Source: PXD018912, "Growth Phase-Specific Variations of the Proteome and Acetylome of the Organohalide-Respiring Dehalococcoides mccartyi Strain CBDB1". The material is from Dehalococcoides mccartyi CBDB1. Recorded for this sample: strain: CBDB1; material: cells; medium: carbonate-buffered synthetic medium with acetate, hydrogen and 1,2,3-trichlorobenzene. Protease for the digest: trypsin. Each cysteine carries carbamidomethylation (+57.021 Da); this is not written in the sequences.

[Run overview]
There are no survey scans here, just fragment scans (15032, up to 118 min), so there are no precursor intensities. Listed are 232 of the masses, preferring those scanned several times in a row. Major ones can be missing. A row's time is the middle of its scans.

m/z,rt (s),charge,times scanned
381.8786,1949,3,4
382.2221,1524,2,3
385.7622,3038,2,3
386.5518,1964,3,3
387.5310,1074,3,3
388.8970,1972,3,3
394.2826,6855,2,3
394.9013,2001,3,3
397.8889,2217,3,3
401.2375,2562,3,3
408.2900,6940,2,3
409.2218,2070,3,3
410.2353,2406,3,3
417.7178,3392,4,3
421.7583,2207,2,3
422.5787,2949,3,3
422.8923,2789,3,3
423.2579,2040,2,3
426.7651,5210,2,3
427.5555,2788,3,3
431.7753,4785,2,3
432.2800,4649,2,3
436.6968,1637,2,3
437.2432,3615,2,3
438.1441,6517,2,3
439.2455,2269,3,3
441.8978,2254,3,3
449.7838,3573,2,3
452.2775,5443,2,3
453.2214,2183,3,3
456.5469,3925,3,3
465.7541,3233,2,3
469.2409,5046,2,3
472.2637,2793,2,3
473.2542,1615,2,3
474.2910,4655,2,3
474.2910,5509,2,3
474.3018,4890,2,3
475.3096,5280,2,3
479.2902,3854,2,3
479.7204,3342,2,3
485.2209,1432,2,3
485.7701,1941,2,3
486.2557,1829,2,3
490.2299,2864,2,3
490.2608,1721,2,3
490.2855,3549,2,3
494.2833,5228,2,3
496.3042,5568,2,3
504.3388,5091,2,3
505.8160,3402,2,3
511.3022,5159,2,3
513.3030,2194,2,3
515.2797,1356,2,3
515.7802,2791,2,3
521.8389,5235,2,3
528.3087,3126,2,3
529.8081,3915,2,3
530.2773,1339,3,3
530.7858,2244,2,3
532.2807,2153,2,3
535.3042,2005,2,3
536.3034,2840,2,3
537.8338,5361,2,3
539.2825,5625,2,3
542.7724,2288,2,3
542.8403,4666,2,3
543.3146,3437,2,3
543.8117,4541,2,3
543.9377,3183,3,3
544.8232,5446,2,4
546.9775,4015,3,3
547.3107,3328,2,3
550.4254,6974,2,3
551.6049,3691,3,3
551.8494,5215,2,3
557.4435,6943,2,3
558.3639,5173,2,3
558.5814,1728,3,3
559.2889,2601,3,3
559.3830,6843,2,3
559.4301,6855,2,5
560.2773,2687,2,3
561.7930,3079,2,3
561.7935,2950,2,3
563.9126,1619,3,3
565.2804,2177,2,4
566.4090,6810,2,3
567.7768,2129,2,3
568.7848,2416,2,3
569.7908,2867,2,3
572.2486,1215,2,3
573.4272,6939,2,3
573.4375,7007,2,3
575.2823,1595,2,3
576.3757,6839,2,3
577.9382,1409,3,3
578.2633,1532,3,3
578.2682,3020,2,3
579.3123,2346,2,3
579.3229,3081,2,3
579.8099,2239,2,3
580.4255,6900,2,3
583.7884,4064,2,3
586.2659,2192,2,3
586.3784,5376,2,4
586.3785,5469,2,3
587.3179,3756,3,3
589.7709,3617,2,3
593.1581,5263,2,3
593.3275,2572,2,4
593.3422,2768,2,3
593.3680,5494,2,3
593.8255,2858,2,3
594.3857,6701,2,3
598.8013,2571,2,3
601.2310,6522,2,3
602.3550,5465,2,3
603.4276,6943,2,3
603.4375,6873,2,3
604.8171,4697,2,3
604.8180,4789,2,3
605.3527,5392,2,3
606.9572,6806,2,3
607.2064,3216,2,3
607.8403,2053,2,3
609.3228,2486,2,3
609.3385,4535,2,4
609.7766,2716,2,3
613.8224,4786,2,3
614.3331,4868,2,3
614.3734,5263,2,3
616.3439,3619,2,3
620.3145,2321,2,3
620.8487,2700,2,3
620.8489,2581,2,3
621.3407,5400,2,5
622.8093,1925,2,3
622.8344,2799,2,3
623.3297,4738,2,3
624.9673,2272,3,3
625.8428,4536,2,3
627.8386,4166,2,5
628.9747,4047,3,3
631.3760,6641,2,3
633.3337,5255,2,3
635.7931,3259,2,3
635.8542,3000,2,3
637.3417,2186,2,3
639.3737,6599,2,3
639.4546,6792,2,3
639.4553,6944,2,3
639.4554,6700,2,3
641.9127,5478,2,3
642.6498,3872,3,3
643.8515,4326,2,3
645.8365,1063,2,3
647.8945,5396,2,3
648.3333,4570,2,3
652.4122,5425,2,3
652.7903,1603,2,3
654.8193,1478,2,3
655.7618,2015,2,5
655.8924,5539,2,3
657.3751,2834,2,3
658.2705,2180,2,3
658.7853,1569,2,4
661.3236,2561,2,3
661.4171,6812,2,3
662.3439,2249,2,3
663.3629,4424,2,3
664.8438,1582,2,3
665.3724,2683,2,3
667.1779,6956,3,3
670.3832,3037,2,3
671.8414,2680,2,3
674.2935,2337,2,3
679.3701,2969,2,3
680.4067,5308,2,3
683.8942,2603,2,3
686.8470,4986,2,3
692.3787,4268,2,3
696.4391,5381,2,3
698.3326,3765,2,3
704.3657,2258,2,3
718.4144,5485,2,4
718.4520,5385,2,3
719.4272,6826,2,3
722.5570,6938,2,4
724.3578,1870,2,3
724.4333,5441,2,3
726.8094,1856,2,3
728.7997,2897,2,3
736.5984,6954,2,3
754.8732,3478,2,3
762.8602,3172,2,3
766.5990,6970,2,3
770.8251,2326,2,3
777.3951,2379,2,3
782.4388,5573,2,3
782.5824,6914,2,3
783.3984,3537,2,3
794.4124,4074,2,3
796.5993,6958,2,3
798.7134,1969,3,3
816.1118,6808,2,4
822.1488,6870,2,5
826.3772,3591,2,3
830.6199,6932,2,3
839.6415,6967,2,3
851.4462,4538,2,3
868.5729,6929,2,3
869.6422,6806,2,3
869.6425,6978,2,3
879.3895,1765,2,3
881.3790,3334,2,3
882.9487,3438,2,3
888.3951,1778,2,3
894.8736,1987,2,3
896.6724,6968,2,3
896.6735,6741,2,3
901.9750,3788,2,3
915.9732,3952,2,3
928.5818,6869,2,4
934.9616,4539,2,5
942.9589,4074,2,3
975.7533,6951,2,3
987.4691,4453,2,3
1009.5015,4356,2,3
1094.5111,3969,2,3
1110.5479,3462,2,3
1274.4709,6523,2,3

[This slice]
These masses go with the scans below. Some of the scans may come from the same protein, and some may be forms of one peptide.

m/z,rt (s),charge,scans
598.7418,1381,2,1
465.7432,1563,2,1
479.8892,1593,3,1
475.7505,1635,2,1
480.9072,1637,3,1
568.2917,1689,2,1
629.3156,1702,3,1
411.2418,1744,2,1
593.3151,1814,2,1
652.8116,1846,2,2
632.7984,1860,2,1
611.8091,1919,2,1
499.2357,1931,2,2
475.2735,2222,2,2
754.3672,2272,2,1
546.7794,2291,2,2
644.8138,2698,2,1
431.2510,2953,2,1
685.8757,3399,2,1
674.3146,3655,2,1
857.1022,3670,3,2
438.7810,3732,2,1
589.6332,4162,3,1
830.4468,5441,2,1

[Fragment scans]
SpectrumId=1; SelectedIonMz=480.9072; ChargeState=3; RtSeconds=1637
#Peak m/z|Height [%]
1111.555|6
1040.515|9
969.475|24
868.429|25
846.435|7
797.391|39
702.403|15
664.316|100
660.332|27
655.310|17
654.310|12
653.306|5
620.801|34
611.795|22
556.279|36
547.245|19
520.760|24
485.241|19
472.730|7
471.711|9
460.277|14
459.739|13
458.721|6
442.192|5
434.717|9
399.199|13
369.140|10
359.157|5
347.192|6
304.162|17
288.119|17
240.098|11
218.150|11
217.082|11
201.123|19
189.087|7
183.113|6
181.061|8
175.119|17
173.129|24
Best match: ISEAATAHINEER
Match confidence: 99%
Peak identities: 173.129 [a2] | 175.119 [y1] | 183.113 [b2-H2O] | 189.087 [SE-CO internal] | 201.123 [b2] | 217.082 [SE internal] | 288.119 [SEA internal] | 304.162 [y2] | 359.157 [SEAA internal] | 399.199 [y6 2+] | 434.717 [y7 2+] | 485.241 [y8 2+] | 520.760 [y9 2+] | 547.245 [y4] | 556.279 [y10 2+] | 611.795 [y11-H2O 2+] | 620.801 [y11 2+] | 655.310 [y12-H2O 2+] | 660.332 [y5] | 664.316 [y12 2+] | 797.391 [y6] | 868.429 [y7] | 969.475 [y8] | 1040.515 [y9] | 1111.555 [y10]

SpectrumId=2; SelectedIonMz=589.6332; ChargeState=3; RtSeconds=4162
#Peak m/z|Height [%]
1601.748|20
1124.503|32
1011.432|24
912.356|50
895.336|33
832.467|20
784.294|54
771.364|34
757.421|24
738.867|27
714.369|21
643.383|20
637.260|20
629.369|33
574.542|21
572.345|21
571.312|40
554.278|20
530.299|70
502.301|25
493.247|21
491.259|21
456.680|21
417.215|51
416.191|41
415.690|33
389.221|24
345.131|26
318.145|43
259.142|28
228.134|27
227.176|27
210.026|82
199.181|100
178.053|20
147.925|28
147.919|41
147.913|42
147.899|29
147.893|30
Best match: ILPGYVLVQM[+15.9949]NM[+15.9949]NDK
Match confidence: 90%
Peak identities: 199.181 [a2] | 227.176 [b2] | 318.145 [PGY internal] | 417.215 [PGYV internal] | 456.680 [y7 2+] | 530.299 [PGYVL internal] | 629.369 [PGYVLV internal] | 637.260 [y5] | 643.383 [b6] | 784.294 [y6] | 895.336 [y7-NH3] | 912.356 [y7] | 1011.432 [y8] | 1124.503 [y9]

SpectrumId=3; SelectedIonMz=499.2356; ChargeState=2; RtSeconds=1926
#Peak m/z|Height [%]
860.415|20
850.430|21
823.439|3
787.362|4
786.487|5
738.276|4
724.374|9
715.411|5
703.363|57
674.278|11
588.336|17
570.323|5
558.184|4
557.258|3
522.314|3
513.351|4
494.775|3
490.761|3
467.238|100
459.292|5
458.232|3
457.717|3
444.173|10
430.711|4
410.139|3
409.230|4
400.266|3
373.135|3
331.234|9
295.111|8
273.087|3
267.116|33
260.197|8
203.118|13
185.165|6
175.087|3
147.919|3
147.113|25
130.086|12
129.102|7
Best match: M[+15.9949]FDEQAIK
Match confidence: 99%
Peak identities: 129.102 [y1-H2O] | 130.086 [y1-NH3] | 147.113 [y1] | 260.197 [y2] | 267.116 [a2] | 295.111 [b2] | 331.234 [y3] | 373.135 [DEQ internal] | 410.139 [b3] | 444.173 [DEQA internal] | 459.292 [y4] | 467.238 [precursor-CH4SO 2+] | 570.323 [y5-H2O] | 588.336 [y5] | 674.278 [b6-CH4SO] | 703.363 [y6] | 738.276 [b6] | 787.362 [b7-CH4SO] | 850.430 [y7]

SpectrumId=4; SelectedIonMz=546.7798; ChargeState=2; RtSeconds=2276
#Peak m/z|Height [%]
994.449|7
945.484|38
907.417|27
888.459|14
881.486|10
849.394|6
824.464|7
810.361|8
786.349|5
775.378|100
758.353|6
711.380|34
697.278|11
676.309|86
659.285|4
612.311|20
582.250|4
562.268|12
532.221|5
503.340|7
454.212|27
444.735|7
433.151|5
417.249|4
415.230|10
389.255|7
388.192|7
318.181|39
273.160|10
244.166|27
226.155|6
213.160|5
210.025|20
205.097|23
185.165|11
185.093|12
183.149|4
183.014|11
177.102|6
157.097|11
Best match: FGIVNM[+15.9949]GNPK
Match confidence: 99%
Peak identities: 177.102 [a2] | 185.165 [IV-CO internal] | 205.097 [b2] | 213.160 [IV internal] | 226.155 [y2-H2O] | 244.166 [y2] | 318.181 [b3] | 388.192 [y7 2+] | 389.255 [a4] | 415.230 [y4] | 417.249 [b4] | 433.151 [NM[+15.9949]GN internal] | 444.735 [y8 2+] | 562.268 [y5] | 612.311 [y6-CH4SO] | 659.285 [y6-NH3] | 676.309 [y6] | 711.380 [y7-CH4SO] | 758.353 [y7-NH3] | 775.378 [y7] | 824.464 [y8-CH4SO] | 849.394 [b8] | 881.486 [y9-CH4SO] | 888.459 [y8] | 945.484 [y9]

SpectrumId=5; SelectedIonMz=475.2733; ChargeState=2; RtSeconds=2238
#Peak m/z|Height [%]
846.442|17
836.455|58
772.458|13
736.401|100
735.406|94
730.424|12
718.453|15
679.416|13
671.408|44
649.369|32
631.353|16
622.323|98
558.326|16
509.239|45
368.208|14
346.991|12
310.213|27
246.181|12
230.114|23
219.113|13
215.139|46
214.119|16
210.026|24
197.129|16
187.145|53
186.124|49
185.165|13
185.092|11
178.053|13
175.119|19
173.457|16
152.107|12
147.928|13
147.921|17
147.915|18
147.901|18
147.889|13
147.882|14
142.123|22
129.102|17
Best match: LTILM[+15.9949]QSK
Match confidence: 99%
Peak identities: 129.102 [y1-H2O] | 187.145 [a2] | 197.129 [b2-H2O] | 215.139 [b2] | 310.213 [b3-H2O] | 368.208 [y6 2+] | 509.239 [y4] | 558.326 [y5-CH4SO] | 622.323 [y5] | 671.408 [y6-CH4SO] | 735.406 [y6] | 772.458 [y7-CH4SO] | 836.455 [y7]

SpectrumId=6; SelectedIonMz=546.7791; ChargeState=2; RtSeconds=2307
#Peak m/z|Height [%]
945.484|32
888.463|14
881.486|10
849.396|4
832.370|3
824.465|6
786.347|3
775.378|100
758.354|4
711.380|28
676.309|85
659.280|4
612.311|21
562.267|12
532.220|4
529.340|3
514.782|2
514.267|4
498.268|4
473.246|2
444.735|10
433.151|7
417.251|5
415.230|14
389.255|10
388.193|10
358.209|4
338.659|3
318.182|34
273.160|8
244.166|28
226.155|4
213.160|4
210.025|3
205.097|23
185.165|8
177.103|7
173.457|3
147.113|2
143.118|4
The same precursor as scan 4. Shared peaks include that scan's y4, y5, y6, y7, y7 2+, y8, y8 2+ and y9.
Best match: FGIVNM[+15.9949]GNPK
Match confidence: 99%
Peak identities: 147.113 [y1] | 177.103 [a2] | 185.165 [IV-CO internal] | 205.097 [b2] | 213.160 [IV internal] | 226.155 [y2-H2O] | 244.166 [y2] | 318.182 [b3] | 338.659 [y6 2+] | 358.209 [y3] | 388.193 [y7 2+] | 389.255 [a4] | 415.230 [y4] | 417.251 [b4] | 433.151 [NM[+15.9949]GN internal] | 444.735 [y8 2+] | 473.246 [y9 2+] | 498.268 [y5-CH4SO] | 514.267 [b5-NH3] | 514.782 [precursor-CH4SO 2+] | 562.267 [y5] | 612.311 [y6-CH4SO] | 659.280 [y6-NH3] | 676.309 [y6] | 711.380 [y7-CH4SO] | 758.354 [y7-NH3] | 775.378 [y7] | 824.465 [y8-CH4SO] | 832.370 [b8-NH3] | 849.396 [b8] | 881.486 [y9-CH4SO] | 888.463 [y8] | 945.484 [y9]

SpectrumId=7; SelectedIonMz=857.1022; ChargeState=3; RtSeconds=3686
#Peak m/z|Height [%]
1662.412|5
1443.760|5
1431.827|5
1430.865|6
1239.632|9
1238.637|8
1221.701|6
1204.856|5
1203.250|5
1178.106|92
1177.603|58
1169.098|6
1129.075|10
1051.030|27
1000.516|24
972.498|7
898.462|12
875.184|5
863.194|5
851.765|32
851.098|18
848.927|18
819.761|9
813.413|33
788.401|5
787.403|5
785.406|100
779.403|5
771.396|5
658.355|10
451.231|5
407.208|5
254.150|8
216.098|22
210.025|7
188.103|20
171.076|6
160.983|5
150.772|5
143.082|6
Best match: NTPGVTGFVGSEGKPTNLPPEEVSR
Match confidence: 90%
Peak identities: 188.103 [a2] | 216.098 [b2] | 254.150 [PGV internal] | 407.208 [y7 2+] | 451.231 [b5-H2O] | 785.406 [y23 3+] | 813.413 [y7] | 848.927 [y16 2+] | 851.098 [precursor-H2O 3+] | 898.462 [y17 2+] | 1000.516 [y19 2+] | 1051.030 [y20 2+] | 1129.075 [y22 2+] | 1169.098 [y23-NH3 2+] | 1177.603 [y23 2+] | 1178.106 [y23 2+ isotope] | 1238.637 [y11] | 1239.632 [y11 isotope]

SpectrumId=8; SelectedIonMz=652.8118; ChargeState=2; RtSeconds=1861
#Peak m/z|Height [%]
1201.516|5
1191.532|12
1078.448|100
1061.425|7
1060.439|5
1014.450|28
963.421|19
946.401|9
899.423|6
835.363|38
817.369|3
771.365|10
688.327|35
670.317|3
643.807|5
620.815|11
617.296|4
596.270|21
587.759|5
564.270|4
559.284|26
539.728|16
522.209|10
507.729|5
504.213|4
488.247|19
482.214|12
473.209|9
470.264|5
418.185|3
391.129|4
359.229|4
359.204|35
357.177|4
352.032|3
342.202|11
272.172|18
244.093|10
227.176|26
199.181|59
Best match: ILDQM[+15.9949]EAESPR
Match confidence: 99%
Peak identities: 199.181 [a2] | 227.176 [b2] | 244.093 [DQ internal] | 272.172 [y2] | 342.202 [b3] | 357.177 [LDQ internal] | 359.204 [y3] | 391.129 [DQM[+15.9949] internal] | 418.185 [y7 2+] | 470.264 [b4] | 473.209 [y8-H2O 2+] | 482.214 [y8 2+] | 488.247 [y4] | 504.213 [LDQM[+15.9949] internal] | 507.729 [y9-CH4SO 2+] | 539.728 [y9 2+] | 559.284 [y5] | 564.270 [y10-CH4SO 2+] | 587.759 [y10-NH3 2+] | 596.270 [y10 2+] | 617.296 [b5] | 620.815 [precursor-CH4SO 2+] | 643.807 [precursor-H2O 2+] | 670.317 [y6-H2O] | 688.327 [y6] | 771.365 [y7-CH4SO] | 835.363 [y7] | 899.423 [y8-CH4SO] | 963.421 [y8] | 1014.450 [y9-CH4SO] | 1060.439 [y9-H2O] | 1061.425 [y9-NH3] | 1078.448 [y9] | 1191.532 [y10]

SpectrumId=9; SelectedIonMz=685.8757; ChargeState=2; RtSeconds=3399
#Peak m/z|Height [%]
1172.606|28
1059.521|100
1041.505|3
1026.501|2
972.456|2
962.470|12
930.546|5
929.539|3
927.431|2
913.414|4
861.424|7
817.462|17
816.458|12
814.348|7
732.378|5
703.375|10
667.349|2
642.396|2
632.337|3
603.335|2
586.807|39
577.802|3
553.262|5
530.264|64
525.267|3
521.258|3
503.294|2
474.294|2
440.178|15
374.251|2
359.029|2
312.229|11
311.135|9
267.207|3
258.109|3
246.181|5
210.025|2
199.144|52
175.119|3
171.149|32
Best match: VVLPTEEEVEVK
Match confidence: 99%
Peak identities: 171.149 [a2] | 199.144 [b2] | 246.181 [y2] | 312.229 [b3] | 474.294 [y4] | 521.258 [y9-H2O 2+] | 530.264 [y9 2+] | 577.802 [y10-H2O 2+] | 586.807 [y10 2+] | 603.335 [y5] | 732.378 [y6] | 861.424 [y7] | 962.470 [y8] | 1041.505 [y9-H2O] | 1059.521 [y9] | 1172.606 [y10]

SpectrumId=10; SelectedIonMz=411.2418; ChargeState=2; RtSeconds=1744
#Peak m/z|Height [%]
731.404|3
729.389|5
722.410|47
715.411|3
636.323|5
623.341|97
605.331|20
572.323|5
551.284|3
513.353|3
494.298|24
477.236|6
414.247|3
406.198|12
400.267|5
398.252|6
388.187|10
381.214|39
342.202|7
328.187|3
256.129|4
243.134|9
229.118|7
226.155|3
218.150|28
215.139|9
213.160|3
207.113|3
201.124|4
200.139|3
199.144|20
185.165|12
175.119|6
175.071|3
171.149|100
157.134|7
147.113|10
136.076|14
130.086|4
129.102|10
Best match: VVEIYAK
Match confidence: 99%
Peak identities: 129.102 [y1-H2O] | 130.086 [y1-NH3] | 136.076 [immonium Y] | 147.113 [y1] | 171.149 [a2] | 199.144 [b2] | 200.139 [y2-H2O] | 201.124 [y2-NH3] | 215.139 [EI-CO internal] | 218.150 [y2] | 229.118 [VE internal] | 243.134 [EI internal] | 328.187 [b3] | 342.202 [VEI internal] | 381.214 [y3] | 388.187 [EIY-H2O internal] | 406.198 [EIY internal] | 477.236 [EIYA internal] | 494.298 [y4] | 605.331 [y5-H2O] | 623.341 [y5] | 722.410 [y6]

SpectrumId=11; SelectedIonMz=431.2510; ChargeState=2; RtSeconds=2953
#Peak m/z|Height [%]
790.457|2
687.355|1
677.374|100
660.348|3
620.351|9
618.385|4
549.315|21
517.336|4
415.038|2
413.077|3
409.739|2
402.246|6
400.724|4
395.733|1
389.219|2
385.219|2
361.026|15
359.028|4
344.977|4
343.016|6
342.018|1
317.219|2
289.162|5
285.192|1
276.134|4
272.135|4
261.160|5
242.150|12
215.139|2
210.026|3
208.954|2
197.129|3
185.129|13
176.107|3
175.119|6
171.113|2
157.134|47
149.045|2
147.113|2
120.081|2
Best match: ALGAFINR
Match confidence: 99%
Peak identities: 120.081 [immonium F] | 157.134 [a2] | 171.113 [LG internal] | 175.119 [y1] | 185.129 [b2] | 242.150 [b3] | 261.160 [FI internal] | 272.135 [y2-NH3] | 276.134 [GAF internal] | 289.162 [y2] | 385.219 [y3-NH3] | 389.219 [LGAF internal] | 395.733 [y7 2+] | 402.246 [y3] | 549.315 [y4] | 620.351 [y5] | 660.348 [y6-NH3] | 677.374 [y6] | 790.457 [y7]

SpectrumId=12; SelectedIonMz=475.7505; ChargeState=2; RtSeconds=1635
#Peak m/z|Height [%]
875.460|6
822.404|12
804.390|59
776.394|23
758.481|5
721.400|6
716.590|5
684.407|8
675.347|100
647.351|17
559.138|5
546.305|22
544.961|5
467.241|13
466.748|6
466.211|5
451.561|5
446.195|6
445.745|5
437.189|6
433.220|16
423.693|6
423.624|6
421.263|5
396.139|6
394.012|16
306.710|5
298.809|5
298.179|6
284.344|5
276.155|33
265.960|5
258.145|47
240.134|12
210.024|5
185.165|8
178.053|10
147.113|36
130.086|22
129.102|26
Best match: RFEIEEK
Match confidence: 65%
Peak identities: 129.102 [y1-H2O] | 130.086 [y1-NH3] | 147.113 [y1] | 258.145 [y2-H2O] | 276.155 [y2] | 433.220 [b3] | 466.748 [precursor-H2O 2+] | 467.241 [precursor-NH3 2+] | 546.305 [b4] | 647.351 [a5] | 675.347 [b5] | 776.394 [a6] | 804.390 [b6]

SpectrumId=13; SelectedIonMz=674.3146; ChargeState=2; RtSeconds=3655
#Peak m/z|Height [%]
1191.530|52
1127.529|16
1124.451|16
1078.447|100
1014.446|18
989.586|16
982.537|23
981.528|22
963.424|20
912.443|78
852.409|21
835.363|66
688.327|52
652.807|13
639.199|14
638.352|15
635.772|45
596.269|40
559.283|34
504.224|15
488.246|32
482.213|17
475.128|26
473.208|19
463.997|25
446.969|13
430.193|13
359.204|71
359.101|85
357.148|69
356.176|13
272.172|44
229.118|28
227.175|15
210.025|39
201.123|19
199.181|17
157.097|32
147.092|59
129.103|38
Relative to scan 8, the neutral mass is about 43.01 Da heavier. Recurring here: that scan's y5, y6, y7, y8, y8 2+, y9, y10 and y10 2+.
Best match: [+43.0058]-ILDQM[+15.9949]EAESPR
Match confidence: 85%
Peak identities: 129.103 [a1] | 157.097 [b1] | 201.123 [LD-CO internal] | 229.118 [LD internal] | 272.172 [y2] | 359.204 [y3] | 473.208 [y8-H2O 2+] | 482.213 [y8 2+] | 488.246 [y4] | 559.283 [y5] | 596.269 [y10 2+] | 688.327 [y6] | 835.363 [y7] | 963.424 [y8] | 1014.446 [y9-CH4SO] | 1078.447 [y9] | 1127.529 [y10-CH4SO] | 1191.530 [y10]

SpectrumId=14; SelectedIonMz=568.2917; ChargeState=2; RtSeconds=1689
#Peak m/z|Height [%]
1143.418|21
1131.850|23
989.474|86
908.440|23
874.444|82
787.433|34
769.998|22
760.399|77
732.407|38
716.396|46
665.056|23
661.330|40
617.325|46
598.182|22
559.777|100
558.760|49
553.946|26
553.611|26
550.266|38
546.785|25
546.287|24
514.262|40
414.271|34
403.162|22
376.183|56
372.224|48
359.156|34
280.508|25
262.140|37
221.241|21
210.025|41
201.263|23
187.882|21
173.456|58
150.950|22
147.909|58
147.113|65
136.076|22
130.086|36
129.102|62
Best match: RVEEFVNDK
Match confidence: 90%
Peak identities: 129.102 [y1-H2O] | 130.086 [y1-NH3] | 147.113 [y1] | 262.140 [y2] | 359.156 [y3-NH3] | 376.183 [y3] | 514.262 [b4] | 559.777 [precursor-NH3 2+] | 661.330 [b5] | 732.407 [a6] | 760.399 [b6] | 874.444 [b7] | 989.474 [b8]

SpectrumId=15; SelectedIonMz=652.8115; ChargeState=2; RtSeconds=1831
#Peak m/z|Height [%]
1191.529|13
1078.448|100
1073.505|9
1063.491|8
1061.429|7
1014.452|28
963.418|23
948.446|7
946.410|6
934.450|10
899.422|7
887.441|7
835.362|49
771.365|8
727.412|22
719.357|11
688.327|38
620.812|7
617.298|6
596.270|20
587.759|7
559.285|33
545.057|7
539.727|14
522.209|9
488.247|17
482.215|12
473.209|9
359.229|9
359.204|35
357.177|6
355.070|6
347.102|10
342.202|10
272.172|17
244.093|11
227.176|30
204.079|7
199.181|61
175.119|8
The same precursor as scan 8. Recurring here: scan 8's y6, y7, y8, y8 2+, y9, y9 2+, y10 and y10 2+.
Best match: ILDQM[+15.9949]EAESPR
Match confidence: 99%
Peak identities: 175.119 [y1] | 199.181 [a2] | 227.176 [b2] | 244.093 [DQ internal] | 272.172 [y2] | 342.202 [b3] | 357.177 [LDQ internal] | 359.204 [y3] | 473.209 [y8-H2O 2+] | 482.215 [y8 2+] | 488.247 [y4] | 539.727 [y9 2+] | 559.285 [y5] | 587.759 [y10-NH3 2+] | 596.270 [y10 2+] | 617.298 [b5] | 620.812 [precursor-CH4SO 2+] | 688.327 [y6] | 771.365 [y7-CH4SO] | 835.362 [y7] | 899.422 [y8-CH4SO] | 963.418 [y8] | 1014.452 [y9-CH4SO] | 1061.429 [y9-NH3] | 1078.448 [y9] | 1191.529 [y10]

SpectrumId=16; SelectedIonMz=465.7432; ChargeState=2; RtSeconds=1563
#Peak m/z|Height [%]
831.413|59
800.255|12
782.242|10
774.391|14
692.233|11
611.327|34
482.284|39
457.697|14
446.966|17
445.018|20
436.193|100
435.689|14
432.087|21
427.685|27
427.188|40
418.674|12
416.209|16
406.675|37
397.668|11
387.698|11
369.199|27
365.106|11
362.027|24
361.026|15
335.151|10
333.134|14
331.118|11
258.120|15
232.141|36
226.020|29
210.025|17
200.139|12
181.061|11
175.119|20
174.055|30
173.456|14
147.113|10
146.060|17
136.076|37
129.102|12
Best match: VGYELGHR
Match confidence: 99%
Peak identities: 129.102 [a2] | 136.076 [immonium Y] | 175.119 [y1] | 369.199 [y3] | 387.698 [y6 2+] | 416.209 [y7 2+] | 482.284 [y4] | 611.327 [y5] | 774.391 [y6] | 831.413 [y7]

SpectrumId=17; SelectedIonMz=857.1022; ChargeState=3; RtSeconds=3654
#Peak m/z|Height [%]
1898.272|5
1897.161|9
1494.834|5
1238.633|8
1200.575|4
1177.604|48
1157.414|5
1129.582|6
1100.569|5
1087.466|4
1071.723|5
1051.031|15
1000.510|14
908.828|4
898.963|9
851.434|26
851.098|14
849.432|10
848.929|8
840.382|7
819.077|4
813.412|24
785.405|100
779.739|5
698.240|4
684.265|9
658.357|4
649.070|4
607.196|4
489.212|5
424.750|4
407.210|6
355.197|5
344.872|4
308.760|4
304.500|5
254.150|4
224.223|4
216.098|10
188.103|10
Same precursor as scan 7. Shared peaks include that scan's y7, y7 2+, y11, y16 2+, y19 2+, y20 2+, y23 2+ and y23 3+.
Best match: NTPGVTGFVGSEGKPTNLPPEEVSR
Match confidence: 90%
Peak identities: 188.103 [a2] | 216.098 [b2] | 254.150 [PGV internal] | 355.197 [TPGV internal] | 407.210 [y7 2+] | 785.405 [y23 3+] | 813.412 [y7] | 848.929 [y16 2+] | 849.432 [y16 2+ isotope] | 851.098 [precursor-H2O 3+] | 851.434 [precursor-NH3 3+] | 1000.510 [y19 2+] | 1051.031 [y20 2+] | 1100.569 [y21 2+] | 1177.604 [y23 2+] | 1238.633 [y11]

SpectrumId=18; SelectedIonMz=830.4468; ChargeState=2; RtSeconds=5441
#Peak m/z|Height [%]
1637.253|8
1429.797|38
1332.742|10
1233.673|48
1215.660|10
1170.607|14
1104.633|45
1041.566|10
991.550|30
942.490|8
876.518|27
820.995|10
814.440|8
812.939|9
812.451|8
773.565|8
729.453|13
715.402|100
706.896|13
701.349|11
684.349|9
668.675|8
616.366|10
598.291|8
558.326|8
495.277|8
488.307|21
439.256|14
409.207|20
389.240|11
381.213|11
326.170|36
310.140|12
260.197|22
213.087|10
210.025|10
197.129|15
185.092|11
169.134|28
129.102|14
Best match: ETPVELDFLQVEKL
Match confidence: 99%
Peak identities: 169.134 [PV-CO internal] | 197.129 [PV internal] | 213.087 [b2-H2O] | 260.197 [y2] | 310.140 [b3-H2O] | 326.170 [PVE internal] | 389.240 [y3] | 409.207 [b4-H2O] | 439.256 [PVEL internal] | 488.307 [y4] | 616.366 [y5] | 701.349 [PVELDF internal] | 715.402 [y12 2+] | 729.453 [y6] | 876.518 [y7] | 991.550 [y8] | 1104.633 [y9] | 1215.660 [y10-H2O] | 1233.673 [y10] | 1332.742 [y11] | 1429.797 [y12]

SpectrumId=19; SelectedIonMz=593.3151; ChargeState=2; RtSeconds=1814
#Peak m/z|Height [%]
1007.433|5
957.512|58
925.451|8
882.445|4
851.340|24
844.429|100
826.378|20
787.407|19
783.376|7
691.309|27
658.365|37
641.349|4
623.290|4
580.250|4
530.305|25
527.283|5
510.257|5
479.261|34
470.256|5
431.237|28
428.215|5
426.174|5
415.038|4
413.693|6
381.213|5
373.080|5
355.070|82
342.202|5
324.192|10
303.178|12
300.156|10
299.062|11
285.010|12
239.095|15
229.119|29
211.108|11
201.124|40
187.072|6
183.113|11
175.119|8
Best match: EVLGEQVQQR
Match confidence: 99%
Peak identities: 175.119 [y1] | 187.072 [GE internal] | 201.124 [a2] | 211.108 [b2-H2O] | 229.119 [b2] | 300.156 [LGE internal] | 303.178 [y2] | 324.192 [b3-H2O] | 342.202 [b3] | 381.213 [b4-H2O] | 428.215 [LGEQ internal] | 431.237 [y3] | 470.256 [y8-H2O 2+] | 479.261 [y8 2+] | 510.257 [b5-H2O] | 530.305 [y4] | 658.365 [y5] | 787.407 [y6] | 844.429 [y7] | 957.512 [y8]

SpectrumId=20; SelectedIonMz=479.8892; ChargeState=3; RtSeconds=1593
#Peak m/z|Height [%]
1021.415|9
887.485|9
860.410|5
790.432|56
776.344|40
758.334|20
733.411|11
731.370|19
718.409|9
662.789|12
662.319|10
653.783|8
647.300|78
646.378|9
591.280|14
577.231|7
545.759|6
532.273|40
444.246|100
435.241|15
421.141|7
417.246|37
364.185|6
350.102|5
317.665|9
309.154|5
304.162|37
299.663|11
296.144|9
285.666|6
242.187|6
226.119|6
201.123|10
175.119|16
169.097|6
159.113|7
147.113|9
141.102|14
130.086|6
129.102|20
Best match: IKSM[+15.9949]DAEDDIER
Match confidence: 99%
Peak identities: 175.119 [y1] | 242.187 [b2] | 296.144 [b5 2+] | 304.162 [y2] | 350.102 [SM[+15.9949]D internal] | 417.246 [y3] | 421.141 [SM[+15.9949]DA internal] | 532.273 [y4] | 591.280 [b5] | 647.300 [y5] | 653.783 [y11-H2O 2+] | 662.319 [b6] | 662.789 [y11 2+] | 758.334 [y6-H2O] | 776.344 [y6] | 1021.415 [b9]
Further peaks fit a co-eluting peptide: APGSTADIVK/2 at m/z 479.76, with 147.113 [y1] | 169.097 [b2] | 226.119 [b3] | 646.378 [y6] | 733.411 [y7] | 790.432 [y8] | 887.485 [y9]

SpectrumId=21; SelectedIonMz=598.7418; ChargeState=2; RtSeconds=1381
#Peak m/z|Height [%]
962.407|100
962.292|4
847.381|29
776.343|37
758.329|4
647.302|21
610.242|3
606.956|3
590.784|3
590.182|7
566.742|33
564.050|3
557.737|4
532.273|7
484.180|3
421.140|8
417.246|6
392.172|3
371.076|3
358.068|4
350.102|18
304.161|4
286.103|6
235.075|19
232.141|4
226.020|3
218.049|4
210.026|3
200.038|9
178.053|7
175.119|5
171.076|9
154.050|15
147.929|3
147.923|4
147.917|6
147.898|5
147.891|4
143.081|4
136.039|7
Relative to scan 20, this peptide measures about 241.18 Da lighter. Recurring here: scan 20's y1, y2, y3, y4, y5 and y6. Shifted by that mass: that scan's b5 to 350.102 (b3 here), b6 to 421.140 (b4 here).
Best match: SM[+15.9949]DAEDDIER
Match confidence: 99%
Peak identities: 171.076 [b2-CH4SO] | 175.119 [y1] | 235.075 [b2] | 286.103 [b3-CH4SO] | 304.161 [y2] | 350.102 [b3] | 417.246 [y3] | 421.140 [b4] | 532.273 [y4] | 566.742 [precursor-CH4SO 2+] | 647.302 [y5] | 758.329 [y6-H2O] | 776.343 [y6] | 847.381 [y7] | 962.407 [y8]

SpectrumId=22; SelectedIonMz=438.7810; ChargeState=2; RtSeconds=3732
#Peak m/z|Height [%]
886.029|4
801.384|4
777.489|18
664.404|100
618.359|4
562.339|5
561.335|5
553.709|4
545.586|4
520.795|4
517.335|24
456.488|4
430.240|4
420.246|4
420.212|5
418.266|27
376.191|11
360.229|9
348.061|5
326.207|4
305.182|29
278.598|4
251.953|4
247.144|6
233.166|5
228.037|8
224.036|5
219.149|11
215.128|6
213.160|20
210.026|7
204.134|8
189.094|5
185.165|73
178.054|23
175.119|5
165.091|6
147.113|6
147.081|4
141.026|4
Best match: VLFVITGK
Match confidence: 99%
Peak identities: 147.113 [y1] | 185.165 [a2] | 204.134 [y2] | 213.160 [b2] | 219.149 [FV-CO internal] | 247.144 [FV internal] | 305.182 [y3] | 360.229 [b3] | 418.266 [y4] | 517.335 [y5] | 664.404 [y6] | 777.489 [y7]

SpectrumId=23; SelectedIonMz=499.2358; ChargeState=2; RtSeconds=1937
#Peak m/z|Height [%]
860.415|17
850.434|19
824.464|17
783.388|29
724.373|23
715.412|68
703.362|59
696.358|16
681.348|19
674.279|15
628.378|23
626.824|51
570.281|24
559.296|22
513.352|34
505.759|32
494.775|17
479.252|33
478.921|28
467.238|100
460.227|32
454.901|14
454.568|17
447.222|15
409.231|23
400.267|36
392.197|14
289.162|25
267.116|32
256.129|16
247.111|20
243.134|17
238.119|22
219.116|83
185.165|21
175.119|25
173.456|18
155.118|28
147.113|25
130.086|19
Same precursor as scan 3 and at about the same time. Recurring here: that scan's y1, y6 and y7.
Best match: M[+15.9949]FDEQAIK
Match confidence: 90%
Peak identities: 130.086 [y1-NH3] | 147.113 [y1] | 267.116 [a2] | 467.238 [precursor-CH4SO 2+] | 674.279 [b6-CH4SO] | 703.362 [y6] | 850.434 [y7]

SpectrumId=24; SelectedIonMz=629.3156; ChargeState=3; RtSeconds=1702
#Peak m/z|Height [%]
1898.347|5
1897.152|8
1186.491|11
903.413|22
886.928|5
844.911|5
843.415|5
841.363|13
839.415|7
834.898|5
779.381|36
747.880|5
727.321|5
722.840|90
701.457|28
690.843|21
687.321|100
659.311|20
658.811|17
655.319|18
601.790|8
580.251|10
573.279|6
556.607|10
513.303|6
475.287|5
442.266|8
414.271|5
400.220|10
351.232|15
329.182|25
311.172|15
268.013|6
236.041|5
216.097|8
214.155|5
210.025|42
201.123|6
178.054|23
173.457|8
Best match: LSQIAGGGGGGKPNM[+15.9949]AQGGGR
Match confidence: 90%
Peak identities: 201.123 [b2] | 216.097 [SQ internal] | 311.172 [b3-H2O] | 329.182 [b3] | 400.220 [SQIA internal] | 414.271 [a4] | 442.266 [b4] | 513.303 [b5] | 573.279 [y12 2+] | 601.790 [y13 2+] | 655.319 [y16-CH4SO 2+] | 658.811 [y15 2+] | 659.311 [y15 2+ isotope] | 687.321 [y16 2+] | 690.843 [y17-CH4SO 2+] | 722.840 [y17 2+] | 779.381 [y18 2+] | 834.898 [y19-NH3 2+] | 839.415 [y9-CH4SO] | 843.415 [y19 2+] | 886.928 [y20 2+] | 903.413 [y9]

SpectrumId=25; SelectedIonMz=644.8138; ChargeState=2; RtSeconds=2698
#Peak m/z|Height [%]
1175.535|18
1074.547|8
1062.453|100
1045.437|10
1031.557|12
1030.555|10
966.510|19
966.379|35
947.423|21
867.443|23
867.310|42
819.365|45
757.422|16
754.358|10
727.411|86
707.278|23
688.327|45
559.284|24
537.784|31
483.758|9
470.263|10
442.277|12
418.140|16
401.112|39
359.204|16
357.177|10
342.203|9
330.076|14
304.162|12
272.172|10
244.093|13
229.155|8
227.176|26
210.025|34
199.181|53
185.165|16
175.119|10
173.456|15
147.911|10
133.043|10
Compared with scan 15, this peptide measures about 16.00 Da lighter. The peaks in common include scan 15's b2, b3, y1, y2, y3, y5 and y6. Moved by the same mass: scan 15's y7 to 819.365, y8 to 947.423, y9 to 1062.453, y10 to 1175.535.
Best match: ILDQMEAESPR
Match confidence: 99%
Peak identities: 175.119 [y1] | 199.181 [a2] | 227.176 [b2] | 244.093 [DQ internal] | 272.172 [y2] | 342.203 [b3] | 357.177 [LDQ internal] | 359.204 [y3] | 470.263 [b4] | 559.284 [y5] | 688.327 [y6] | 819.365 [y7] | 947.423 [y8] | 1062.453 [y9] | 1175.535 [y10]

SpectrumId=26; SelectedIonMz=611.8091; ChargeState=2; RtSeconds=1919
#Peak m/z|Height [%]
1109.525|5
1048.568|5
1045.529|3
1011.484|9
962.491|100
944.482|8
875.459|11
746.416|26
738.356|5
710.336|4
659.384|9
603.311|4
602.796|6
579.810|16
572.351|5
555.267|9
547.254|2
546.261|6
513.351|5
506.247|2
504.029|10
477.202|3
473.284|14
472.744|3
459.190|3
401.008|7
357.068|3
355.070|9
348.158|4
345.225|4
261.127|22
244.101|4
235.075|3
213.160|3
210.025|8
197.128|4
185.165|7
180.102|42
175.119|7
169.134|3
Best match: IM[+15.9949]SESSVGAGLR
Match confidence: 99%
Peak identities: 175.119 [y1] | 197.128 [b2-CH4SO] | 235.075 [M[+15.9949]S internal] | 261.127 [b2] | 345.225 [y3] | 348.158 [b3] | 459.190 [b4-H2O] | 472.744 [y10-H2O 2+] | 473.284 [y5] | 477.202 [b4] | 546.261 [y11-H2O 2+] | 555.267 [y11 2+] | 572.351 [y6] | 579.810 [precursor-CH4SO 2+] | 659.384 [y7] | 746.416 [y8] | 875.459 [y9] | 944.482 [y10-H2O] | 962.491 [y10] | 1045.529 [y11-CH4SO] | 1109.525 [y11]

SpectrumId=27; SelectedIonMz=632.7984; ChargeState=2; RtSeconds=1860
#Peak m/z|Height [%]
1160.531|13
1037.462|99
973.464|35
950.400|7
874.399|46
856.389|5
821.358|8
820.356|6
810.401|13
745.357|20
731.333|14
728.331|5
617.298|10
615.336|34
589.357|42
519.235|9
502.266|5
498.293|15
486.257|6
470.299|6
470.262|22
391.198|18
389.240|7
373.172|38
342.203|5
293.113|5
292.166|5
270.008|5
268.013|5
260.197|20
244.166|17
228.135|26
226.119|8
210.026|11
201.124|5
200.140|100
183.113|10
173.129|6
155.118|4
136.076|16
Best match: NLYEQM[+15.9949]PEPK
Match confidence: 99%
Peak identities: 136.076 [immonium Y] | 200.140 [a2] | 228.135 [b2] | 244.166 [y2] | 293.113 [YE internal] | 391.198 [b3] | 470.262 [y4] | 519.235 [y8 2+] | 617.298 [y5] | 728.331 [y6-NH3] | 731.333 [b6-CH4SO] | 745.357 [y6] | 810.401 [y7-CH4SO] | 856.389 [y7-H2O] | 874.399 [y7] | 973.464 [y8-CH4SO] | 1037.462 [y8]

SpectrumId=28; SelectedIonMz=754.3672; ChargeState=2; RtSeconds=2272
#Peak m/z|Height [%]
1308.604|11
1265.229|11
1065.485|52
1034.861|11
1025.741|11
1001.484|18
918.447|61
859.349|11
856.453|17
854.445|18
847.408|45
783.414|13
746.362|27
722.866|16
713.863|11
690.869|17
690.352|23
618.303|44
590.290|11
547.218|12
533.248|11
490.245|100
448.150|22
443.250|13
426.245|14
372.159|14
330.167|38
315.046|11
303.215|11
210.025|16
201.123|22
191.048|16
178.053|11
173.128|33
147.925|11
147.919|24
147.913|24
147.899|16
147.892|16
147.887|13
Best match: SIELM[+15.9949]ATQQPM[+15.9949]AR
Match confidence: 99%
Peak identities: 173.128 [a2] | 201.123 [b2] | 330.167 [b3] | 426.245 [y4-CH4SO] | 443.250 [b4] | 490.245 [y4] | 533.248 [y9 2+] | 590.290 [b5] | 618.303 [y5] | 746.362 [y6] | 783.414 [y7-CH4SO] | 847.408 [y7] | 854.445 [y8-CH4SO] | 918.447 [y8] | 1001.484 [y9-CH4SO] | 1065.485 [y9]

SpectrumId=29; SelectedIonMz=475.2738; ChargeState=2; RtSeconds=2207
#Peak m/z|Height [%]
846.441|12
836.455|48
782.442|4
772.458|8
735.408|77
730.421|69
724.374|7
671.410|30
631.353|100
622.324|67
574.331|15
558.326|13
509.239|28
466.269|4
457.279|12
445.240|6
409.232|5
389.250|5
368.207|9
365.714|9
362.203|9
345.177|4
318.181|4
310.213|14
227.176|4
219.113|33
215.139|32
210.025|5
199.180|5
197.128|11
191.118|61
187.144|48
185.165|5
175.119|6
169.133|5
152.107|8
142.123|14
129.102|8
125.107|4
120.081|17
The same precursor as scan 5. The peaks in common include scan 5's b2, y4, y5, y6, y6 2+ and y7.
Best match: LTILM[+15.9949]QSK
Match confidence: 99%
Peak identities: 129.102 [y1-H2O] | 187.144 [a2] | 197.128 [b2-H2O] | 199.180 [IL-CO internal] | 215.139 [b2] | 227.176 [IL internal] | 310.213 [b3-H2O] | 345.177 [y3-NH3] | 362.203 [y3] | 368.207 [y6 2+] | 445.240 [y4-CH4SO] | 466.269 [precursor-H2O 2+] | 509.239 [y4] | 558.326 [y5-CH4SO] | 622.324 [y5] | 671.410 [y6-CH4SO] | 735.408 [y6] | 772.458 [y7-CH4SO] | 836.455 [y7]
Further peaks fit a co-eluting peptide: AFVGGQITR/2 at m/z 474.77, with 175.119 [y1] | 219.113 [b2] | 318.181 [b3] | 389.250 [y3] | 574.331 [y5] | 631.353 [y6] | 730.421 [y7]

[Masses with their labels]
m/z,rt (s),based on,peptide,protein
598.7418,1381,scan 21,SM[+15.9949]DAEDDIER,nusG
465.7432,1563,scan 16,VGYELGHR,folE
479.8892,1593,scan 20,IKSM[+15.9949]DAEDDIER,nusG
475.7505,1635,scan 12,RFEIEEK (uncertain),"phoU, if the peptide is right"
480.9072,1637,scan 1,ISEAATAHINEER,alaS
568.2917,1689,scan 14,RVEEFVNDK,alaS
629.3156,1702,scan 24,LSQIAGGGGGGKPNM[+15.9949]AQGGGR,alaS
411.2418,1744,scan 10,VVEIYAK,folE
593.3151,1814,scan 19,EVLGEQVQQR,alaS
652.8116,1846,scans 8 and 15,ILDQM[+15.9949]EAESPR,nusG
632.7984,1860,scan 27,NLYEQM[+15.9949]PEPK,echC
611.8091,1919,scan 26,IM[+15.9949]SESSVGAGLR,alaS
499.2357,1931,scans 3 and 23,M[+15.9949]FDEQAIK,folE
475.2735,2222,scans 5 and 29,LTILM[+15.9949]QSK,alaS
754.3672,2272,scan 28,SIELM[+15.9949]ATQQPM[+15.9949]AR,phoU
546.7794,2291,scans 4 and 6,FGIVNM[+15.9949]GNPK,echC
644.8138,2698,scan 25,ILDQMEAESPR,nusG
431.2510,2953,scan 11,ALGAFINR,phoU
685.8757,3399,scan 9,VVLPTEEEVEVK,nusG
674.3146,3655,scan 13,[+43.0058]-ILDQM[+15.9949]EAESPR,nusG
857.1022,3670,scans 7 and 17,NTPGVTGFVGSEGKPTNLPPEEVSR,nusG
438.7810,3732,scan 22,VLFVITGK,phoU
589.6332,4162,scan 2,ILPGYVLVQM[+15.9949]NM[+15.9949]NDK,nusG
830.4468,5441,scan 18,ETPVELDFLQVEKL,nusG

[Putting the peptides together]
- Scans 1, 5, 14, 19, 24, 26 and 29: 6 peptides of Alanine--tRNA ligase (alaS, Q3ZWC3). These scans cover residues 230-237, 541-553, 573-582, 608-616, 681-692 and 835-855 of its 871 residues.
- Scans 2, 7, 8, 9, 13, 15, 17, 18, 20, 21 and 25: 7 peptides of Transcription termination/antitermination protein NusG (nusG, A0A916NZE0). These scans cover residues 29-52, 63-77, 84-119 and 164-177 of its 177 residues.
- Scans 3, 10, 16 and 23: 3 peptides of GTP cyclohydrolase 1 (folE, Q3ZYB5). These scans cover residues 1-8, 55-62 and 108-114 of its 189 residues.
- Scans 4, 6 and 27: 2 peptides of Hydrogenase, group 4, EchC subunit (echC, A0A916KMF2). These scans cover residues 42-51 and 72-81 of its 155 residues.
- Scans 11, 22 and 28: 3 peptides of Phosphate-specific transport system accessory protein PhoU (phoU, A0A916KLM1). These scans cover residues 64-76, 134-141 and 205-212 of its 221 residues. Scan 12 may belong here too.